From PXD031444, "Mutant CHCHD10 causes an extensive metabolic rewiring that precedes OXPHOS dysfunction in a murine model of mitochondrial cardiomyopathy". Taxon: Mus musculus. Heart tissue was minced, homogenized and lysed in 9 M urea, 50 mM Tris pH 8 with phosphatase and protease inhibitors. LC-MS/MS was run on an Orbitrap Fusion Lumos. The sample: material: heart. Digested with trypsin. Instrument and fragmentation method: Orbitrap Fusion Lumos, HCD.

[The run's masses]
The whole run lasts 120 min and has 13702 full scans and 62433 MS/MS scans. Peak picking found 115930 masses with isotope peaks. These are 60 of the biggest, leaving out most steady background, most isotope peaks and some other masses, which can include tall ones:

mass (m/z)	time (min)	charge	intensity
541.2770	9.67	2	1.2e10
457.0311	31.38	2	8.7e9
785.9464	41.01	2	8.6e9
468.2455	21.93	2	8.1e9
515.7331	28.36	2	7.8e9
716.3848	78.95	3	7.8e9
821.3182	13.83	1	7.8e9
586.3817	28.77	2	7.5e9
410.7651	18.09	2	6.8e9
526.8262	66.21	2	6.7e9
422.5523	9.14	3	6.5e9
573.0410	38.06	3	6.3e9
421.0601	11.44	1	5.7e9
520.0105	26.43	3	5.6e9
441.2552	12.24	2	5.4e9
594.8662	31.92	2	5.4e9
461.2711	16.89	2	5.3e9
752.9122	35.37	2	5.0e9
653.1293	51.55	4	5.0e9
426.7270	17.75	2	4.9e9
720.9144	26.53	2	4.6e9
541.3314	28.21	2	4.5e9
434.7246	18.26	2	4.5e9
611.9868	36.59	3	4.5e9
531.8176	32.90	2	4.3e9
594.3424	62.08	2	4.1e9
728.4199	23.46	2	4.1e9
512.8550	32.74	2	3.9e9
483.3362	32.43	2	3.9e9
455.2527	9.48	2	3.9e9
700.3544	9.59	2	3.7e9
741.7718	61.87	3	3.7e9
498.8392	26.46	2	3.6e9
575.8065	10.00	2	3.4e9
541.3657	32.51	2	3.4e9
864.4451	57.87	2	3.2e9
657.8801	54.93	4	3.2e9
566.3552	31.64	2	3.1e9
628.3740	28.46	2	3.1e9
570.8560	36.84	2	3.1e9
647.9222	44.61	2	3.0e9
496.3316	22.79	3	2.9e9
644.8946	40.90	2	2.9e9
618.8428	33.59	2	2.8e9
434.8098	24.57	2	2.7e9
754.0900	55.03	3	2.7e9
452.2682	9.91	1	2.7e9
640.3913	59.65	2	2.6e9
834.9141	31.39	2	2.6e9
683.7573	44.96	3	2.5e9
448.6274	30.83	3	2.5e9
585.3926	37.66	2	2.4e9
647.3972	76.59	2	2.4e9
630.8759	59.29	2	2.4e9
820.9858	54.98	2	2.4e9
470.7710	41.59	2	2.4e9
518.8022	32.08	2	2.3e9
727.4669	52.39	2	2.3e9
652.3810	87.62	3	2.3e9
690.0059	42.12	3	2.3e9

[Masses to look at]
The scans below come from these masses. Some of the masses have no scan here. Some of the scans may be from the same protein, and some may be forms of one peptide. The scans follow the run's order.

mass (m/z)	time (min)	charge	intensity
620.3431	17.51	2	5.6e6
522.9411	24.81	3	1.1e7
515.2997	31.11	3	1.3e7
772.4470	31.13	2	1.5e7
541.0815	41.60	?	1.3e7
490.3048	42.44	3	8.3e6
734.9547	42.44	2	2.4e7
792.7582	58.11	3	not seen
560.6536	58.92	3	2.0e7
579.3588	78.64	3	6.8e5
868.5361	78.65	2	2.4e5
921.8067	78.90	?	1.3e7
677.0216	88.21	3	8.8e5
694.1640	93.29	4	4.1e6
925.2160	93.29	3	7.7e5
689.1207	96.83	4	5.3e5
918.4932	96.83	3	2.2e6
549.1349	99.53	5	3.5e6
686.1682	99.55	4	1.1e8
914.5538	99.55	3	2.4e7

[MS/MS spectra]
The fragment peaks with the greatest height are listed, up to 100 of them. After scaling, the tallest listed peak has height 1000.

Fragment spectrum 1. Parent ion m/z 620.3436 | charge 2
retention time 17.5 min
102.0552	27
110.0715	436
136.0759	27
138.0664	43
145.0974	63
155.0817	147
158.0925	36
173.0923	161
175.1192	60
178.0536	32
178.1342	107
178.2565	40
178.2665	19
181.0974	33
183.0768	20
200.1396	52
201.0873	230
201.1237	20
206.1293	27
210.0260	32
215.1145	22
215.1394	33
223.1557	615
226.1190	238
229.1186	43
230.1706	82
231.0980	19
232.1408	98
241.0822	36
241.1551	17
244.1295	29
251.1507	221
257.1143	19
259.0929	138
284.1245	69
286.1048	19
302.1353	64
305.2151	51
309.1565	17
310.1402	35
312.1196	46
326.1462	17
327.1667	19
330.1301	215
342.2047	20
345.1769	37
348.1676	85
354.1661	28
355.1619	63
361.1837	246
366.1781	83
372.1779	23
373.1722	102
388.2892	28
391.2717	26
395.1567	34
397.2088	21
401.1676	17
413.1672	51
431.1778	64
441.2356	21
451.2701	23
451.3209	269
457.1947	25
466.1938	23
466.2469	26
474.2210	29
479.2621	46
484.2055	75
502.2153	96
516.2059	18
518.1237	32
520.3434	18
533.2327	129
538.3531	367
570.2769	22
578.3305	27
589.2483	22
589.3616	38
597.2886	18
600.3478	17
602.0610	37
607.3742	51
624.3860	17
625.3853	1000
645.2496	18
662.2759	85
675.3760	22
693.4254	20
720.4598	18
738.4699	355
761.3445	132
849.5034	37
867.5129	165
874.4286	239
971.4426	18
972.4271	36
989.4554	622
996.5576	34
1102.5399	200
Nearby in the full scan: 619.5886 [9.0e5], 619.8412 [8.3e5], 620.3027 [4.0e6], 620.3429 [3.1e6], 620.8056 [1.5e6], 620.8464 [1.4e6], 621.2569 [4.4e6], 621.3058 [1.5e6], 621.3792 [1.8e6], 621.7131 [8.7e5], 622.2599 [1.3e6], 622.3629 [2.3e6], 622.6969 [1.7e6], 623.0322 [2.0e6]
Marked peaks:
mz,ion
625.3853,y3
538.3531,y2
738.4699,y4
451.3209,y1
226.1190,b3-H2O
330.1301,internal AEE
867.5129,y5
173.0923,b2
155.0817,b2-H2O
373.1722,b4
502.2153,b5
484.2055,b5-H2O
284.1245,internal TAE-H2O
431.1778,internal TAEE
302.1353,internal TAE
355.1619,b4-H2O
145.0974,a2
607.3742,y3-H2O
305.2151,intact tag
312.1196,internal AEE-H2O
345.1769,a4
849.5034,y5-H2O
996.5576,y6
474.2210,a5
244.1295,b3
354.1661,internal EEI-H2O
102.0552,imm E
372.1779,internal EEI
597.2886,b6-H2O
520.3434,y2-H2O
720.4598,y4-H2O
Proposed peptide: ATAEEISSK[TMTpro] (prob. 99%)
From: 2,4-dienoyl-CoA reductase [(3E)-enoyl-CoA-producing], mitochondrial (Decr1, Q9CQ62)

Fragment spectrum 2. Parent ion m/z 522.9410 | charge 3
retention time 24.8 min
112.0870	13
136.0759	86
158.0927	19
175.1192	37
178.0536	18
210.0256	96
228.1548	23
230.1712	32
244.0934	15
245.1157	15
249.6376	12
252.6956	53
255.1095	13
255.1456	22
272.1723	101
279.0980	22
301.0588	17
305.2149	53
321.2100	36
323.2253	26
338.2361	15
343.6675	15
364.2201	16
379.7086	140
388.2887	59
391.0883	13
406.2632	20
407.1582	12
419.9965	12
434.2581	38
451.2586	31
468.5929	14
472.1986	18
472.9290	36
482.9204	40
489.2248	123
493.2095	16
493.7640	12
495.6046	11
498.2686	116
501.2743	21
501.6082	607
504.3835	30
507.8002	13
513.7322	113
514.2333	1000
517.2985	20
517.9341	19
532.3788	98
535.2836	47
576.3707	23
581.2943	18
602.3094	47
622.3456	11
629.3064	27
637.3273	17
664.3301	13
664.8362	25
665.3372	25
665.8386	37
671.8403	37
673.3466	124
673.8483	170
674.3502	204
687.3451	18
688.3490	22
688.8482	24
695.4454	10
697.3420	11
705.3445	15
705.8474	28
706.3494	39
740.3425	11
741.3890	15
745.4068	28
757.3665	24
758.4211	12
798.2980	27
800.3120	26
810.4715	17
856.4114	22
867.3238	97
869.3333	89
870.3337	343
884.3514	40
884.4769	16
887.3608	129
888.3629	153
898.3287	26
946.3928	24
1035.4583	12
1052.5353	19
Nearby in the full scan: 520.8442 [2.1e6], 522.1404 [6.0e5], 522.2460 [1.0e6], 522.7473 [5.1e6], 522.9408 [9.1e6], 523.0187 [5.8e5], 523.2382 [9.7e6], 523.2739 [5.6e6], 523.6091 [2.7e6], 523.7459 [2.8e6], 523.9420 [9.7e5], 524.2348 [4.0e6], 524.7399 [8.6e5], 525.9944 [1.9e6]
Marked peaks:
mz,ion
501.6082,precursor-CH4SO³⁺
379.7086,y6²⁺
489.2248,y4
305.2149,intact tag
602.3094,y5
434.2581,b1
175.1192,y1
745.4068,b4-CH4SO
856.4114,y7-NH3
406.2632,a1
517.2985,b2-CH4SO
158.0927,y1-NH3
472.1986,y4-NH3
581.2943,b2
245.1157,y4²⁺
741.3890,y6-NH3
112.0870,imm R-NH3
493.7640,y8²⁺
Proposed peptide: [TMTpro]-EM[Oxidation]IDRIPC[Carbamidomethyl]GR (prob. 90%)
From: 2,4-dienoyl-CoA reductase [(3E)-enoyl-CoA-producing], mitochondrial (Decr1, Q9CQ62)

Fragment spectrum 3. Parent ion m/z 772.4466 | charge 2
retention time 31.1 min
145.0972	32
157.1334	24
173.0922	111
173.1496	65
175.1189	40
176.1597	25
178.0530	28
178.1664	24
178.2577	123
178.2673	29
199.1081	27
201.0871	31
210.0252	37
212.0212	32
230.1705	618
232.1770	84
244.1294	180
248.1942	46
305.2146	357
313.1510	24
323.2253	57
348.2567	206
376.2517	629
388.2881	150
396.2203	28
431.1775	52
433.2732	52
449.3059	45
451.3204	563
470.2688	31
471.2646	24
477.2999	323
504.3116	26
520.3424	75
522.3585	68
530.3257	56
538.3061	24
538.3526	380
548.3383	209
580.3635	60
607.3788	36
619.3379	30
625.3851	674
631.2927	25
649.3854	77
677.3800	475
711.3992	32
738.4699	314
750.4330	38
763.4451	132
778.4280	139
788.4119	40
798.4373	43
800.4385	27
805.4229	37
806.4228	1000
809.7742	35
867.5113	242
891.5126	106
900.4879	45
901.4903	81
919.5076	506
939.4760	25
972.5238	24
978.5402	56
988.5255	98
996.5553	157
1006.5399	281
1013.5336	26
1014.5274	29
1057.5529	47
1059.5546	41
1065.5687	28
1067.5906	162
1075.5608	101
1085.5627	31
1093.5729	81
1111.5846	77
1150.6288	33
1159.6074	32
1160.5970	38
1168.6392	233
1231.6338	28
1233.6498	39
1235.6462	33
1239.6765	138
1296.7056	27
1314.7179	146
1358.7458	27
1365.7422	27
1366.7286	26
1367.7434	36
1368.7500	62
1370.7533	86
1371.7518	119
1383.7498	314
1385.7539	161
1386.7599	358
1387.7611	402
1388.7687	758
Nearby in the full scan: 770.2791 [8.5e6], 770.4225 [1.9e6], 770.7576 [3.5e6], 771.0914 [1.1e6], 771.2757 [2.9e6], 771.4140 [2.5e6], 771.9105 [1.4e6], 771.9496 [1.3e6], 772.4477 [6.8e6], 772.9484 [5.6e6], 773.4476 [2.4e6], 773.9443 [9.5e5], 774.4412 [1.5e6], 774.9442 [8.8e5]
Against scan 1, the neutral mass is about 304.21 Da heavier. Recurring here: scan 1's y1, y2, y3, y4, y5 and y6. Moved by the same mass: that scan's b2 to 477.2999, b3 to 548.3383, b4 to 677.3800, b5 to 806.4228.
Marked peaks:
mz,ion
806.4228,b5
625.3851,y3
376.2517,b1
451.3204,y1
919.5076,b6
677.3800,b4
538.3526,y2
305.2146,intact tag
477.2999,b2
738.4699,y4
1006.5399,b7
867.5113,y5
1168.6392,y8
548.3383,b3
348.2567,a1
1067.5906,y7
996.5553,y6
778.4280,a5
763.4451,precursor-H2O²⁺
173.0922,internal TA
891.5126,a6
1075.5608,b8-H2O
988.5255,b7-H2O
1093.5729,b8
901.4903,b6-H2O
649.3854,a4
520.3424,a3
978.5402,y6-H2O
530.3257,b3-H2O
431.1775,internal TAEE
449.3059,a2
788.4119,b5-H2O
607.3788,y3-H2O
1150.6288,y8-H2O
145.0972,internal TA-CO
201.0871,internal AE
Proposed peptide: [TMTpro]-ATAEEISSK[TMTpro] (prob. 99%)
From: 2,4-dienoyl-CoA reductase [(3E)-enoyl-CoA-producing], mitochondrial (Decr1, Q9CQ62)

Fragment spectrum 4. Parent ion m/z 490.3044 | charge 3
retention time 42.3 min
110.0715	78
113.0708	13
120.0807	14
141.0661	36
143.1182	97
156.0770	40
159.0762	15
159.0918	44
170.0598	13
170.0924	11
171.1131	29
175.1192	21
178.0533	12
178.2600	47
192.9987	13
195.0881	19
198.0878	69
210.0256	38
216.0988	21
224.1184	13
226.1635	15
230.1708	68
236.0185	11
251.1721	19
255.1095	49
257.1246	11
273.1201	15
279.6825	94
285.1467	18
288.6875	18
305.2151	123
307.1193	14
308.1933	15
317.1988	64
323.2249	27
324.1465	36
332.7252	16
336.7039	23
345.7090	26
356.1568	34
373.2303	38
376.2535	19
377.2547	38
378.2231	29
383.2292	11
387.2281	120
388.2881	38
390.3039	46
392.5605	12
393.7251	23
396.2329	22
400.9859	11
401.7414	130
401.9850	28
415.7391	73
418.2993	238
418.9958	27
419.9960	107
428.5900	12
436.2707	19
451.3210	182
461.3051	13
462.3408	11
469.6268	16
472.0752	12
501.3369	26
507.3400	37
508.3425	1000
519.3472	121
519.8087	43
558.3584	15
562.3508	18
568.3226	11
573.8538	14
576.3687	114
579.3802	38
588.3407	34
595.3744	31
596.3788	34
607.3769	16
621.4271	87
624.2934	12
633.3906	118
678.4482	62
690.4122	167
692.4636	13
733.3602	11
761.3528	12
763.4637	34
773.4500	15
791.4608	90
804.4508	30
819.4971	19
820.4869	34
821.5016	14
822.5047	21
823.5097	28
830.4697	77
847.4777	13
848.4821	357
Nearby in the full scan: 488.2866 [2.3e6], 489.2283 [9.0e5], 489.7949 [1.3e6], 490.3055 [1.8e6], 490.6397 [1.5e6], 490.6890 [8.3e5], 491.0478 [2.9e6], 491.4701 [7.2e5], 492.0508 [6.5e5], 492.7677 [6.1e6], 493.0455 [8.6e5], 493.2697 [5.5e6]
Marked peaks:
mz,ion
508.3425,y2
848.4821,b7
418.2993,b1
451.3210,y1
690.4122,b5
305.2151,intact tag
519.3472,b2
633.3906,b4
576.3687,b3
143.1182,internal GL-CO
791.4608,b6
621.4271,y3
830.4697,b7-H2O
198.0878,internal TGG-H2O
678.4482,y4
390.3039,a1
141.0661,internal TG-H2O
763.4637,a6
820.4869,a7
171.1131,internal GL
501.3369,b2-H2O
216.0988,internal TGG
819.4971,y6-NH3
159.0762,internal TG
773.4500,b6-H2O
558.3584,b3-H2O
226.1635,y1²⁺
273.1201,internal TGGG
Proposed peptide: [TMTpro]-ITGGGTGLGK[TMTpro] (prob. 99%)
From: 2,4-dienoyl-CoA reductase [(3E)-enoyl-CoA-producing], mitochondrial (Decr1, Q9CQ62)

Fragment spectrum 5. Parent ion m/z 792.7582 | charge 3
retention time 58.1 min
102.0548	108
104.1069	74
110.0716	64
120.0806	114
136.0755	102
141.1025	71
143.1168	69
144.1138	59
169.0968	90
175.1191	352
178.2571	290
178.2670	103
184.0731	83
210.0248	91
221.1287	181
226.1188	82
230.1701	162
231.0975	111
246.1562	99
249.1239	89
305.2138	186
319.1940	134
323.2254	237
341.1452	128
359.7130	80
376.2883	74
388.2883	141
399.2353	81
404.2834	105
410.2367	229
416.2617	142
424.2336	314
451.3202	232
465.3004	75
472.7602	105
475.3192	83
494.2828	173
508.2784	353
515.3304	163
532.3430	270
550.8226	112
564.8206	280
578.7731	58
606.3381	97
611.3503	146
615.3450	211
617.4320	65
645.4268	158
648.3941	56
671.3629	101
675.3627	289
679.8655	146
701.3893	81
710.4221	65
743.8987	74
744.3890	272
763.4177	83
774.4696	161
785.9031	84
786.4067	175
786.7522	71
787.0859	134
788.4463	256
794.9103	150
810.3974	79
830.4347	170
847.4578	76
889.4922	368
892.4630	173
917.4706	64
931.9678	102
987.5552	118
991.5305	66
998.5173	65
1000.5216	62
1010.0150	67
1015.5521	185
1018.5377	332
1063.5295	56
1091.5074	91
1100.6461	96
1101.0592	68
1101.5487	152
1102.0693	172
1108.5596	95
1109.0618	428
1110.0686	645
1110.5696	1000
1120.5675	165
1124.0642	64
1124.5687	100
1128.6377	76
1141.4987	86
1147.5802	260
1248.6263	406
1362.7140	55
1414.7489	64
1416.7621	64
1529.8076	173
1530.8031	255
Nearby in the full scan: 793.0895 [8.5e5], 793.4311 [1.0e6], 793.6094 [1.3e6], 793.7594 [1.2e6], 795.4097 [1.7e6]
Marked peaks:
mz,ion
1248.6263,y11
889.4922,y8
508.2784,b7²⁺
175.1191,y1
1018.5377,y9
424.2336,b5²⁺
675.3627,y6
564.8206,b8²⁺
744.3890,b11²⁺
1147.5802,y10
788.4463,y7
1530.8031,y14 M+1
615.3450,b9²⁺
305.2138,intact tag
1015.5521,b7
1529.8076,y14
830.4347,b5-NH3
515.3304,y5
794.9103,b12²⁺
679.8655,b10²⁺
416.2617,y4
787.0859,precursor-NH3³⁺
987.5552,a7
231.0975,internal TE
102.0548,imm E
472.7602,b6²⁺
246.1562,y2
606.3381,b9-H2O²⁺
1100.6461,a8
169.0968,internal PA
785.9031,b12-H2O²⁺
701.3893,b4-NH3
399.2353,y4-NH3
359.7130,b4²⁺
847.4578,b5
1128.6377,b8
141.1025,internal PA-CO
786.7522,precursor-H2O³⁺
998.5173,b7-NH3
1414.7489,y13-H2O
1000.5216,y9-H2O
Proposed peptide: [TMTpro]-ARGEEPAITEETLC[Carbamidomethyl]VGLAR (prob. 99%)
From: Diphthine methyl ester synthase (Dph5, Q9CWQ0)

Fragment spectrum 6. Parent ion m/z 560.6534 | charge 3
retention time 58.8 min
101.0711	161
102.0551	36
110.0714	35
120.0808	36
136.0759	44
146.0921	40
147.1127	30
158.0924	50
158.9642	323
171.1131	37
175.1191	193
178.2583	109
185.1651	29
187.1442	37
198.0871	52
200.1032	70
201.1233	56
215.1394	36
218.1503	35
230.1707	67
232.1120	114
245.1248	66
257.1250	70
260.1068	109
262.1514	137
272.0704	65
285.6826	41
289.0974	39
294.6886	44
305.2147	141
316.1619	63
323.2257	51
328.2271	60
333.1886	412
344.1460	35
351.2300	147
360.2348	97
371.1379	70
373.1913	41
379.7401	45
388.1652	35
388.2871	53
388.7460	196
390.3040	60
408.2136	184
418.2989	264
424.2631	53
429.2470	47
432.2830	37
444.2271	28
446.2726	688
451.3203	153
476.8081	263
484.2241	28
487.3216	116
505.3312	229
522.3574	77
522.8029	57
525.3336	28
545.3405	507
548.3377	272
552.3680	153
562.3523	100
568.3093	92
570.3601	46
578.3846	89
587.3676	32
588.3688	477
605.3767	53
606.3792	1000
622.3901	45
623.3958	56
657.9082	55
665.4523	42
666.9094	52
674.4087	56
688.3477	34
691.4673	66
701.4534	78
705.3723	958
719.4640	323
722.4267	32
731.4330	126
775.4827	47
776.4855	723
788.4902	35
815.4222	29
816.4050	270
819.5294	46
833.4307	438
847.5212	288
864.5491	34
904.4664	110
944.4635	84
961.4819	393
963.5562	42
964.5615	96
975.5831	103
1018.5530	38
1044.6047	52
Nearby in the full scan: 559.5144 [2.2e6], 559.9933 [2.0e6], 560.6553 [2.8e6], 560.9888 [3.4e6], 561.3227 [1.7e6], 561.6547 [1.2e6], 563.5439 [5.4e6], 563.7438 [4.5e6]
Marked peaks:
mz,ion
606.3792,b3
705.3723,y6
776.4855,b5
446.2726,y4
545.3405,y5
588.3688,b3-H2O
833.4307,y7
333.1886,y3
961.4819,y9
719.4640,b4
847.5212,b6
816.4050,y7-NH3
418.2989,b1
505.3312,b2
175.1191,y1
408.2136,y7-H2O²⁺
101.0711,imm Q
305.2147,intact tag
262.1514,y2
487.3216,b2-H2O
232.1120,internal C[Carbamidomethyl]V-CO
904.4664,y8
260.1068,internal C[Carbamidomethyl]V
975.5831,b7
578.3846,a3
944.4635,y9-NH3
701.4534,b4-H2O
200.1032,internal AQ
257.1250,internal GAQ
245.1248,y2-NH3
691.4673,a4
316.1619,y3-NH3
390.3040,a1
158.0924,y1-NH3
429.2470,y4-NH3
819.5294,a6
373.1913,internal C[Carbamidomethyl]VI
289.0974,internal QC[Carbamidomethyl]
187.1442,internal TL-CO
171.1131,internal LG
215.1394,internal TL
388.1652,internal QC[Carbamidomethyl]V
688.3477,y6-NH3
815.4222,y7-H2O
444.2271,y8-NH3²⁺
Proposed peptide: [TMTpro]-LSTLGAQC[Carbamidomethyl]VIASR (prob. 99%)
From: 2,4-dienoyl-CoA reductase [(3E)-enoyl-CoA-producing], mitochondrial (Decr1, Q9CQ62)

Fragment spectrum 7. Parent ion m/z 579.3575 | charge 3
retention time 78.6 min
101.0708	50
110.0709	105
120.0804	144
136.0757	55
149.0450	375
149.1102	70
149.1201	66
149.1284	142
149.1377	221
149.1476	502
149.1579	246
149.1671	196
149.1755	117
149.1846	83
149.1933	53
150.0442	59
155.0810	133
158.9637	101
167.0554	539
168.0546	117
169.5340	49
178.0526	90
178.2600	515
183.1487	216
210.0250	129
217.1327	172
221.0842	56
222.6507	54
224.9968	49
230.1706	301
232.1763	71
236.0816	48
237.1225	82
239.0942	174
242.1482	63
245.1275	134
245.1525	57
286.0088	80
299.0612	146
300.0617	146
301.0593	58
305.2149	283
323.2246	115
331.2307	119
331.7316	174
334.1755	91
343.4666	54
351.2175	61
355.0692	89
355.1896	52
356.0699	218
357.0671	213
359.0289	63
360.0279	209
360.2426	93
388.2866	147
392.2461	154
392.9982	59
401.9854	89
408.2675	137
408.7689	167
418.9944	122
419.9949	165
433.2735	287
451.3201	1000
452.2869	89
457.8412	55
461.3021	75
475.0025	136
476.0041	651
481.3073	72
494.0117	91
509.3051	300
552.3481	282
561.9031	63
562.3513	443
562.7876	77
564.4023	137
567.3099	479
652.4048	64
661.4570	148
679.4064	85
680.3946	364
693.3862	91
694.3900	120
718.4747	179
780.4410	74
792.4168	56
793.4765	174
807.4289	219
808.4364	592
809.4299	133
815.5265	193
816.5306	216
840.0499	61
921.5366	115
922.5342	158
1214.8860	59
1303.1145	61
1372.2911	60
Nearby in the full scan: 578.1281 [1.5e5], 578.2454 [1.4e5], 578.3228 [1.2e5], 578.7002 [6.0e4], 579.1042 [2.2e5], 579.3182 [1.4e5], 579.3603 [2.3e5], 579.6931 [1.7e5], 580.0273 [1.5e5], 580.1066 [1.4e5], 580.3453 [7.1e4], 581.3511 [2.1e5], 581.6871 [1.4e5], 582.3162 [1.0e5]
Marked peaks:
mz,ion
451.3201,y1
567.3099,b2
680.3946,b3
305.2149,intact tag
815.5265,y5
718.4747,y4
793.4765,b4
661.4570,y3
120.0804,imm F
408.2675,y5²⁺
564.4023,y2
331.2307,y3²⁺
921.5366,b5
452.2869,b1
652.4048,a3
101.0708,imm Q
Proposed peptide: [TMTpro]-FN[Deamidated]IIQPGPIK[TMTpro] (prob. 99%)
From: 2,4-dienoyl-CoA reductase [(3E)-enoyl-CoA-producing], mitochondrial (Decr1, Q9CQ62)

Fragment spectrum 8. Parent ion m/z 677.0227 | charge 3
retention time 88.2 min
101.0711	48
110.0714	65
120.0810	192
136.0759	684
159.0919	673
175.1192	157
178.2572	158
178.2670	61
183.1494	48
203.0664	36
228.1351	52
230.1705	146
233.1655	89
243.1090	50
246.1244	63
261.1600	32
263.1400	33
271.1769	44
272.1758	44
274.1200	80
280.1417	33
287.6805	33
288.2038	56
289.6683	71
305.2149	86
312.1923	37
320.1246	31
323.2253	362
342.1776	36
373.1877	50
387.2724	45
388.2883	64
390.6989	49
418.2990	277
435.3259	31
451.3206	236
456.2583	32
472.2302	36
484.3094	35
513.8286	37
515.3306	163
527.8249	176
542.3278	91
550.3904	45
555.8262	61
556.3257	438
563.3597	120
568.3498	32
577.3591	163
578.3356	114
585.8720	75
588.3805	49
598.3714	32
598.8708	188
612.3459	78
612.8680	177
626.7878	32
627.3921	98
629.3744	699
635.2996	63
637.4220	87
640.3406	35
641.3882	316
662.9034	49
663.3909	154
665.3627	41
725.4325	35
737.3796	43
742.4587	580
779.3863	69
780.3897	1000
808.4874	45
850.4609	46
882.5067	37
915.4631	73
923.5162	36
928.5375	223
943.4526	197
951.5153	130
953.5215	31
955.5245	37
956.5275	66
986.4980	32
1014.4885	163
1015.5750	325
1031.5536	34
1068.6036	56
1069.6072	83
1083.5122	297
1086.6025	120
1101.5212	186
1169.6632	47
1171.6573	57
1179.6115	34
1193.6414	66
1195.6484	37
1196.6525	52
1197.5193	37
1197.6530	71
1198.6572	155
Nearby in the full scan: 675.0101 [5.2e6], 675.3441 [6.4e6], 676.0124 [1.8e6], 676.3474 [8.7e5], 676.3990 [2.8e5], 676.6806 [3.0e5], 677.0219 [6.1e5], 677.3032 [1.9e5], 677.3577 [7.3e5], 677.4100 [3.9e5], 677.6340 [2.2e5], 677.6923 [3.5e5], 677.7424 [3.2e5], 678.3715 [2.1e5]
Marked peaks:
mz,ion
780.3897,b4
629.3744,y6
136.0759,imm Y
159.0919,imm W
742.4587,y7
1015.5750,y9
1083.5122,b7-H2O
418.2990,b1
928.5375,y8
943.4526,b5
1101.5212,b7
515.3306,y5
1014.4885,b6
175.1192,y1
1086.6025,y10
578.3356,b2
305.2149,intact tag
274.1200,internal SW
612.3459,y6-NH3
915.4631,a5
246.1244,internal SW-CO
1068.6036,y10-H2O
288.2038,y2
228.1351,internal IN
243.1090,internal NGA
387.2724,y3
271.1769,y2-NH3
665.3627,b3
342.1776,internal NGAV
203.0664,internal SD
725.4325,y7-NH3
456.2583,y8-NH3²⁺
986.4980,a6
Proposed peptide: [TMTpro]-LC[Carbamidomethyl]SDYASWINGAVIR (prob. 99%)
From: 2,4-dienoyl-CoA reductase [(3E)-enoyl-CoA-producing], mitochondrial (Decr1, Q9CQ62)

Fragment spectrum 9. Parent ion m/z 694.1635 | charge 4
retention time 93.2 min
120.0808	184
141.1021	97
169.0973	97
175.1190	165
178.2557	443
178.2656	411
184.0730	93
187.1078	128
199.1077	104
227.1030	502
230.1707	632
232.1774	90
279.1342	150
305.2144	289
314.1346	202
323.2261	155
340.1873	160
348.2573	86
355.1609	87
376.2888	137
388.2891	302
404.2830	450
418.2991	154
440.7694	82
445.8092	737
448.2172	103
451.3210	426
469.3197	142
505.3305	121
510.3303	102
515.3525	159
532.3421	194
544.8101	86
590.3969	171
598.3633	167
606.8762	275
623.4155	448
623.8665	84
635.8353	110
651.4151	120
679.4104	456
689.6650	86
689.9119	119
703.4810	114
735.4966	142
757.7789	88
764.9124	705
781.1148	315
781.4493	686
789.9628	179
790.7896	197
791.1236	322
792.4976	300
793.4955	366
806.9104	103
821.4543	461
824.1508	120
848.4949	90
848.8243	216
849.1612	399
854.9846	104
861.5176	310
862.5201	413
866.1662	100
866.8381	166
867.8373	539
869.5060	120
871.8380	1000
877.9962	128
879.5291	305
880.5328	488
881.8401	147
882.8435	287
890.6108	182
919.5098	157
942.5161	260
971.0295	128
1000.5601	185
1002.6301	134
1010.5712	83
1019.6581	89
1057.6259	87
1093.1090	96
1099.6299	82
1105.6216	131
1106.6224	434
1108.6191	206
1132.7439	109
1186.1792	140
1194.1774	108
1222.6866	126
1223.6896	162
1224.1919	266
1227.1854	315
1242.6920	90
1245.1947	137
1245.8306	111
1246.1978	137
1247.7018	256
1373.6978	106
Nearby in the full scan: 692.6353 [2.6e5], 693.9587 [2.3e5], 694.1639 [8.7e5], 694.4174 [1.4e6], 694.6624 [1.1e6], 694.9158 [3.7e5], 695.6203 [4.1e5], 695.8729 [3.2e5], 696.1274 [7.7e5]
Marked peaks:
mz,ion
445.8092,y5²⁺
764.9124,b7²⁺
781.4493,y10-NH3²⁺
821.4543,b8²⁺
404.2830,b1
623.4155,y8²⁺
451.3210,y1
791.1236,y14³⁺ M+1
305.2144,intact tag
942.5161,b10²⁺
790.7896,y14³⁺
890.6108,y5
789.9628,y10²⁺
590.3969,y2-NH3
598.3633,b5²⁺
469.3197,b3²⁺
376.2888,a1
1002.6301,y6-NH3
877.9962,b9²⁺
971.0295,b11²⁺
505.3305,b2
689.9119,precursor-NH3⁴⁺
703.4810,y3-NH3
1245.8306,y8
1132.7439,y7
510.3303,y6²⁺
1019.6581,y6
689.6650,precursor-H2O⁴⁺
Proposed peptide: [TMTpro]-VTK[TMTpro]EEW[Dioxidation]DIIEGLIRK[TMTpro] (prob. 90%)
From: 2,4-dienoyl-CoA reductase [(3E)-enoyl-CoA-producing], mitochondrial (Decr1, Q9CQ62)

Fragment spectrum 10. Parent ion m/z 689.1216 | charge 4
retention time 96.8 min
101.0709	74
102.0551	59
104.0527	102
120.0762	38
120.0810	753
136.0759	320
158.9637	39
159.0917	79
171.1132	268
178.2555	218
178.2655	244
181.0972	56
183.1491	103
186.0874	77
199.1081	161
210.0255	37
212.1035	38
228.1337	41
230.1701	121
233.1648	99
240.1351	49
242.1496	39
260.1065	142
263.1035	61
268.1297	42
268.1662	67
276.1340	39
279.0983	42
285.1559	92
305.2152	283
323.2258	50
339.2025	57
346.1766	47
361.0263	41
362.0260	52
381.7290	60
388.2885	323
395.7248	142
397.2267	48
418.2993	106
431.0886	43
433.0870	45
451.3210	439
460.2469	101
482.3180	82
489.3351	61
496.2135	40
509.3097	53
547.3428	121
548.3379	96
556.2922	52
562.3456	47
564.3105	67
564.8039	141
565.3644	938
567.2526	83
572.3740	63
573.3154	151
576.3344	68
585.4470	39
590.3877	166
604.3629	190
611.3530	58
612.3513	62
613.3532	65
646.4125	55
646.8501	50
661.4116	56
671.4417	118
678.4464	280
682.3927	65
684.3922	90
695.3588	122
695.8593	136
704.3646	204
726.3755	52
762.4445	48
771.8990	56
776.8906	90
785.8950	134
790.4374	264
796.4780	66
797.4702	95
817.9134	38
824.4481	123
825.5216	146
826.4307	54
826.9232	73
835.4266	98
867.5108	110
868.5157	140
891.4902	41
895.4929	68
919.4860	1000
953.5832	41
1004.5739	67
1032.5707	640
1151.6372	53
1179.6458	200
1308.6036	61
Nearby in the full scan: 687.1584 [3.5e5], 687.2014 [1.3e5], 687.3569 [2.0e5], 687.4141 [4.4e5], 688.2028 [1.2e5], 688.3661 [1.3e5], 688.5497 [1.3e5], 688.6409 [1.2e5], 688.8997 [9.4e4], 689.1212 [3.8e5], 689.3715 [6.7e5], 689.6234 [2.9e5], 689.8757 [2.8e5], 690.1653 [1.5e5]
Marked peaks:
mz,ion
565.3644,y2
120.0810,imm F
451.3210,y1
136.0759,imm Y
305.2152,intact tag
678.4464,y3
704.3646,b10²⁺
573.3154,b8²⁺
825.5216,y4
564.8039,b8-NH3²⁺
695.8593,b10-H2O²⁺ M+1
785.8950,b11²⁺
824.4481,internal EK[TMTpro]FD
695.3588,b10-H2O²⁺
104.0527,imm M
835.4266,b12²⁺
548.3379,y2-NH3
285.1559,b3
776.8906,b11-H2O²⁺
567.2526,b6-NH3
186.0874,b2
101.0709,a1
826.9232,b12-NH3²⁺
564.3105,b8-H2O²⁺
102.0551,imm E
826.4307,b12-H2O²⁺
646.8501,b9²⁺
268.1297,b3-NH3
953.5832,y5
496.2135,b5-NH3
Proposed peptide: QGVNNAEK[TMTpro]FDYVMQFLNK[TMTpro] (prob. 99%)
From: Glutaminase kidney isoform, mitochondrial (Gls, D3Z7P3)

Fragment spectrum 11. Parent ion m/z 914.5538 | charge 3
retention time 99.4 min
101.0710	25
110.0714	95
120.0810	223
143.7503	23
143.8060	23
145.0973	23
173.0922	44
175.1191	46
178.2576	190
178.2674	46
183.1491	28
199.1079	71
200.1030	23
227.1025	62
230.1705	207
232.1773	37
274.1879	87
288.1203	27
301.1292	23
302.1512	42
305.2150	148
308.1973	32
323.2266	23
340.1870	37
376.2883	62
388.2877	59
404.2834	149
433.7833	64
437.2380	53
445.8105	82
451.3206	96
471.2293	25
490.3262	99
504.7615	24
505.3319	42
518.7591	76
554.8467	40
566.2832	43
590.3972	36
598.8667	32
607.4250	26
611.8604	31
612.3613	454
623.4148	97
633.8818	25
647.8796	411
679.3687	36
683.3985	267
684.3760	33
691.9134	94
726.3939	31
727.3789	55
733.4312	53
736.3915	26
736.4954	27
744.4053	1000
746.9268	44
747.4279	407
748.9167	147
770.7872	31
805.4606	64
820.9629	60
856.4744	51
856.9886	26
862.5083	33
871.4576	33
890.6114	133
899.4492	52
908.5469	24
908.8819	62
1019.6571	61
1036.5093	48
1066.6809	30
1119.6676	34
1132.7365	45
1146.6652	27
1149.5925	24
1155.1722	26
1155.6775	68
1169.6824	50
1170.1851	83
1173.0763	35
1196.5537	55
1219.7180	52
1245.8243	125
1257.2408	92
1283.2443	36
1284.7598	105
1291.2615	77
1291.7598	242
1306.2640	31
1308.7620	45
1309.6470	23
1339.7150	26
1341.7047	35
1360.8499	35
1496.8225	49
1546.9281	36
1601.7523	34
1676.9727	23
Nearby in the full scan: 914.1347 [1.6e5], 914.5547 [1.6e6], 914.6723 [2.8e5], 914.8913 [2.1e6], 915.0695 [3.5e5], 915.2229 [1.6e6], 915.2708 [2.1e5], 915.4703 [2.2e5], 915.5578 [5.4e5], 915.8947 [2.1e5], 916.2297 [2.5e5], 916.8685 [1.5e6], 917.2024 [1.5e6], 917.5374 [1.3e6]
Relative to scan 9, this peptide measures about 31.99 Da lighter. The peaks in common include scan 9's b2, y1, y5, y5²⁺, y6, y7, y8 and y8²⁺. Moved by the same mass, divided by the ion's charge: that scan's b7²⁺ to 748.9167, b8²⁺ to 805.4606.
Marked peaks:
mz,ion
404.2834,b1
305.2150,intact tag
748.9167,b7²⁺
890.6114,y5
1245.8243,y8
623.4148,y8²⁺
451.3206,y1
1170.1851,y14²⁺ M+1
445.8105,y5²⁺
805.4606,b8²⁺
376.2883,a1
908.8819,precursor-NH3³⁺
1019.6571,y6
1169.6824,y14²⁺
1496.8225,b7
1132.7365,y7
505.3319,b2
1546.9281,y10
590.3972,y2-NH3
1360.8499,y9
1066.6809,b4
607.4250,y2
908.5469,precursor-H2O³⁺
Proposed peptide: [TMTpro]-VTK[TMTpro]EEWDIIEGLIRK[TMTpro] (prob. 99%)
From: 2,4-dienoyl-CoA reductase [(3E)-enoyl-CoA-producing], mitochondrial (Decr1, Q9CQ62)

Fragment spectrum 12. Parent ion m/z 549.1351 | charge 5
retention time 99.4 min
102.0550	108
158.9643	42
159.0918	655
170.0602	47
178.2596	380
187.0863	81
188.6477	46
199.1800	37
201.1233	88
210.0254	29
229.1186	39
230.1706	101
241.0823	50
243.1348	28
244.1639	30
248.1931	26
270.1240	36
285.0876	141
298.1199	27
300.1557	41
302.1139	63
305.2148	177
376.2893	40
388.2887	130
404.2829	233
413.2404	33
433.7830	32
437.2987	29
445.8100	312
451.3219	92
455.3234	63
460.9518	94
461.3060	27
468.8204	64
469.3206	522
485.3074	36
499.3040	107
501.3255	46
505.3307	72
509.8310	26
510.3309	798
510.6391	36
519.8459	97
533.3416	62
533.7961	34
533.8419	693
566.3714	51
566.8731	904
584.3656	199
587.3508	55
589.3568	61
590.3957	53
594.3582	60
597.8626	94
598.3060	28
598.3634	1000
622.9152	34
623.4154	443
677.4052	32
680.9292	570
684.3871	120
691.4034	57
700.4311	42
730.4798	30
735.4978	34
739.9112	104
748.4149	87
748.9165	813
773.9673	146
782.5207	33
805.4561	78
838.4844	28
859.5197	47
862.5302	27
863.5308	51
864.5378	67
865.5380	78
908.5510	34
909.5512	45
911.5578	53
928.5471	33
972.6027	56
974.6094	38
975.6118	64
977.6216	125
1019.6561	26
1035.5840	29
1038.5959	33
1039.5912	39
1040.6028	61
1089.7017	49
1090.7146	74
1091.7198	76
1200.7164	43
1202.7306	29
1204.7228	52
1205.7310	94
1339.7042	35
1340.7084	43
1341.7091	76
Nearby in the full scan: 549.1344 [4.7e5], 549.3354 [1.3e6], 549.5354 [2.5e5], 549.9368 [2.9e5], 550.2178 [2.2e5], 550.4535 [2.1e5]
Same neutral mass as scan 11, at another charge and at about the same time. Shared peaks include scan 11's b1, b2, b7²⁺, b8²⁺, y1, y5²⁺, y6 and y8²⁺.
Marked peaks:
mz,ion
598.3634,b5²⁺
566.8731,y7²⁺
748.9165,b7²⁺
510.3309,y6²⁺
533.8419,b4²⁺
159.0918,imm W
680.9292,y9²⁺
469.3206,b3²⁺
623.4154,y8²⁺
445.8100,y5²⁺
404.2829,b1
305.2148,intact tag
773.9673,y10²⁺
102.0550,imm E
739.9112,b7-H2O²⁺
451.3219,y1
201.1233,internal DI-CO
805.4561,b8²⁺
505.3307,b2
302.1139,internal WD
589.3568,b5-H2O²⁺
691.4034,b6²⁺
590.3957,y2-NH3
501.3255,y6-H2O²⁺
300.1557,internal IEG
376.2893,a1
229.1186,internal DI
413.2404,internal IIEG
437.2987,y5-NH3²⁺
838.4844,y11²⁺
243.1348,internal IE
1019.6561,y6
Proposed peptide: [TMTpro]-VTK[TMTpro]EEWDIIEGLIRK[TMTpro] (prob. 99%)
From: 2,4-dienoyl-CoA reductase [(3E)-enoyl-CoA-producing], mitochondrial (Decr1, Q9CQ62)

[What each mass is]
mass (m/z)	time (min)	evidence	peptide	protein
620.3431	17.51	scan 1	ATAEEISSK[TMTpro]	Decr1
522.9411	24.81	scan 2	[TMTpro]-EM[Oxidation]IDRIPC[Carbamidomethyl]GR	Decr1
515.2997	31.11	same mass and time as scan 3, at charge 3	[TMTpro]-ATAEEISSK[TMTpro]	Decr1
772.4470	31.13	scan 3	[TMTpro]-ATAEEISSK[TMTpro]	Decr1
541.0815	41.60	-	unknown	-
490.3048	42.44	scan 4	[TMTpro]-ITGGGTGLGK[TMTpro]	Decr1
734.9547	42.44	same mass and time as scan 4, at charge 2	[TMTpro]-ITGGGTGLGK[TMTpro]	Decr1
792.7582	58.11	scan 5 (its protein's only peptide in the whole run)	[TMTpro]-ARGEEPAITEETLC[Carbamidomethyl]VGLAR	Dph5 (rests on one peptide)
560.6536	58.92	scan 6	[TMTpro]-LSTLGAQC[Carbamidomethyl]VIASR	Decr1
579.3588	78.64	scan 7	[TMTpro]-FN[Deamidated]IIQPGPIK[TMTpro]	Decr1
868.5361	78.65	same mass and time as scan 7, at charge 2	[TMTpro]-FN[Deamidated]IIQPGPIK[TMTpro]	Decr1
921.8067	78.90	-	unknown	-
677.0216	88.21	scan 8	[TMTpro]-LC[Carbamidomethyl]SDYASWINGAVIR	Decr1
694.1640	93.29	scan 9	[TMTpro]-VTK[TMTpro]EEW[Dioxidation]DIIEGLIRK[TMTpro]	Decr1
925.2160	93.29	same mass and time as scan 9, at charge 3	[TMTpro]-VTK[TMTpro]EEW[Dioxidation]DIIEGLIRK[TMTpro]	Decr1
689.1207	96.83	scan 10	QGVNNAEK[TMTpro]FDYVMQFLNK[TMTpro]	Gls
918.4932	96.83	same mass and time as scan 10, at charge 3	QGVNNAEK[TMTpro]FDYVMQFLNK[TMTpro]	Gls
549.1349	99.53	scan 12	[TMTpro]-VTK[TMTpro]EEWDIIEGLIRK[TMTpro]	Decr1
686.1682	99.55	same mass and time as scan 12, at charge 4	[TMTpro]-VTK[TMTpro]EEWDIIEGLIRK[TMTpro]	Decr1
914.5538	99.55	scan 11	[TMTpro]-VTK[TMTpro]EEWDIIEGLIRK[TMTpro]	Decr1

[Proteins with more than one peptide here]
- Scans 1, 2, 3, 4, 6, 7, 8, 9, 11 and 12: 7 peptides of 2,4-dienoyl-CoA reductase [(3E)-enoyl-CoA-producing], mitochondrial (Decr1, Q9CQ62). These scans cover residues 64-73, 79-91, 98-106, 235-244, 261-270, 284-298 and 317-331 of its 335 residues.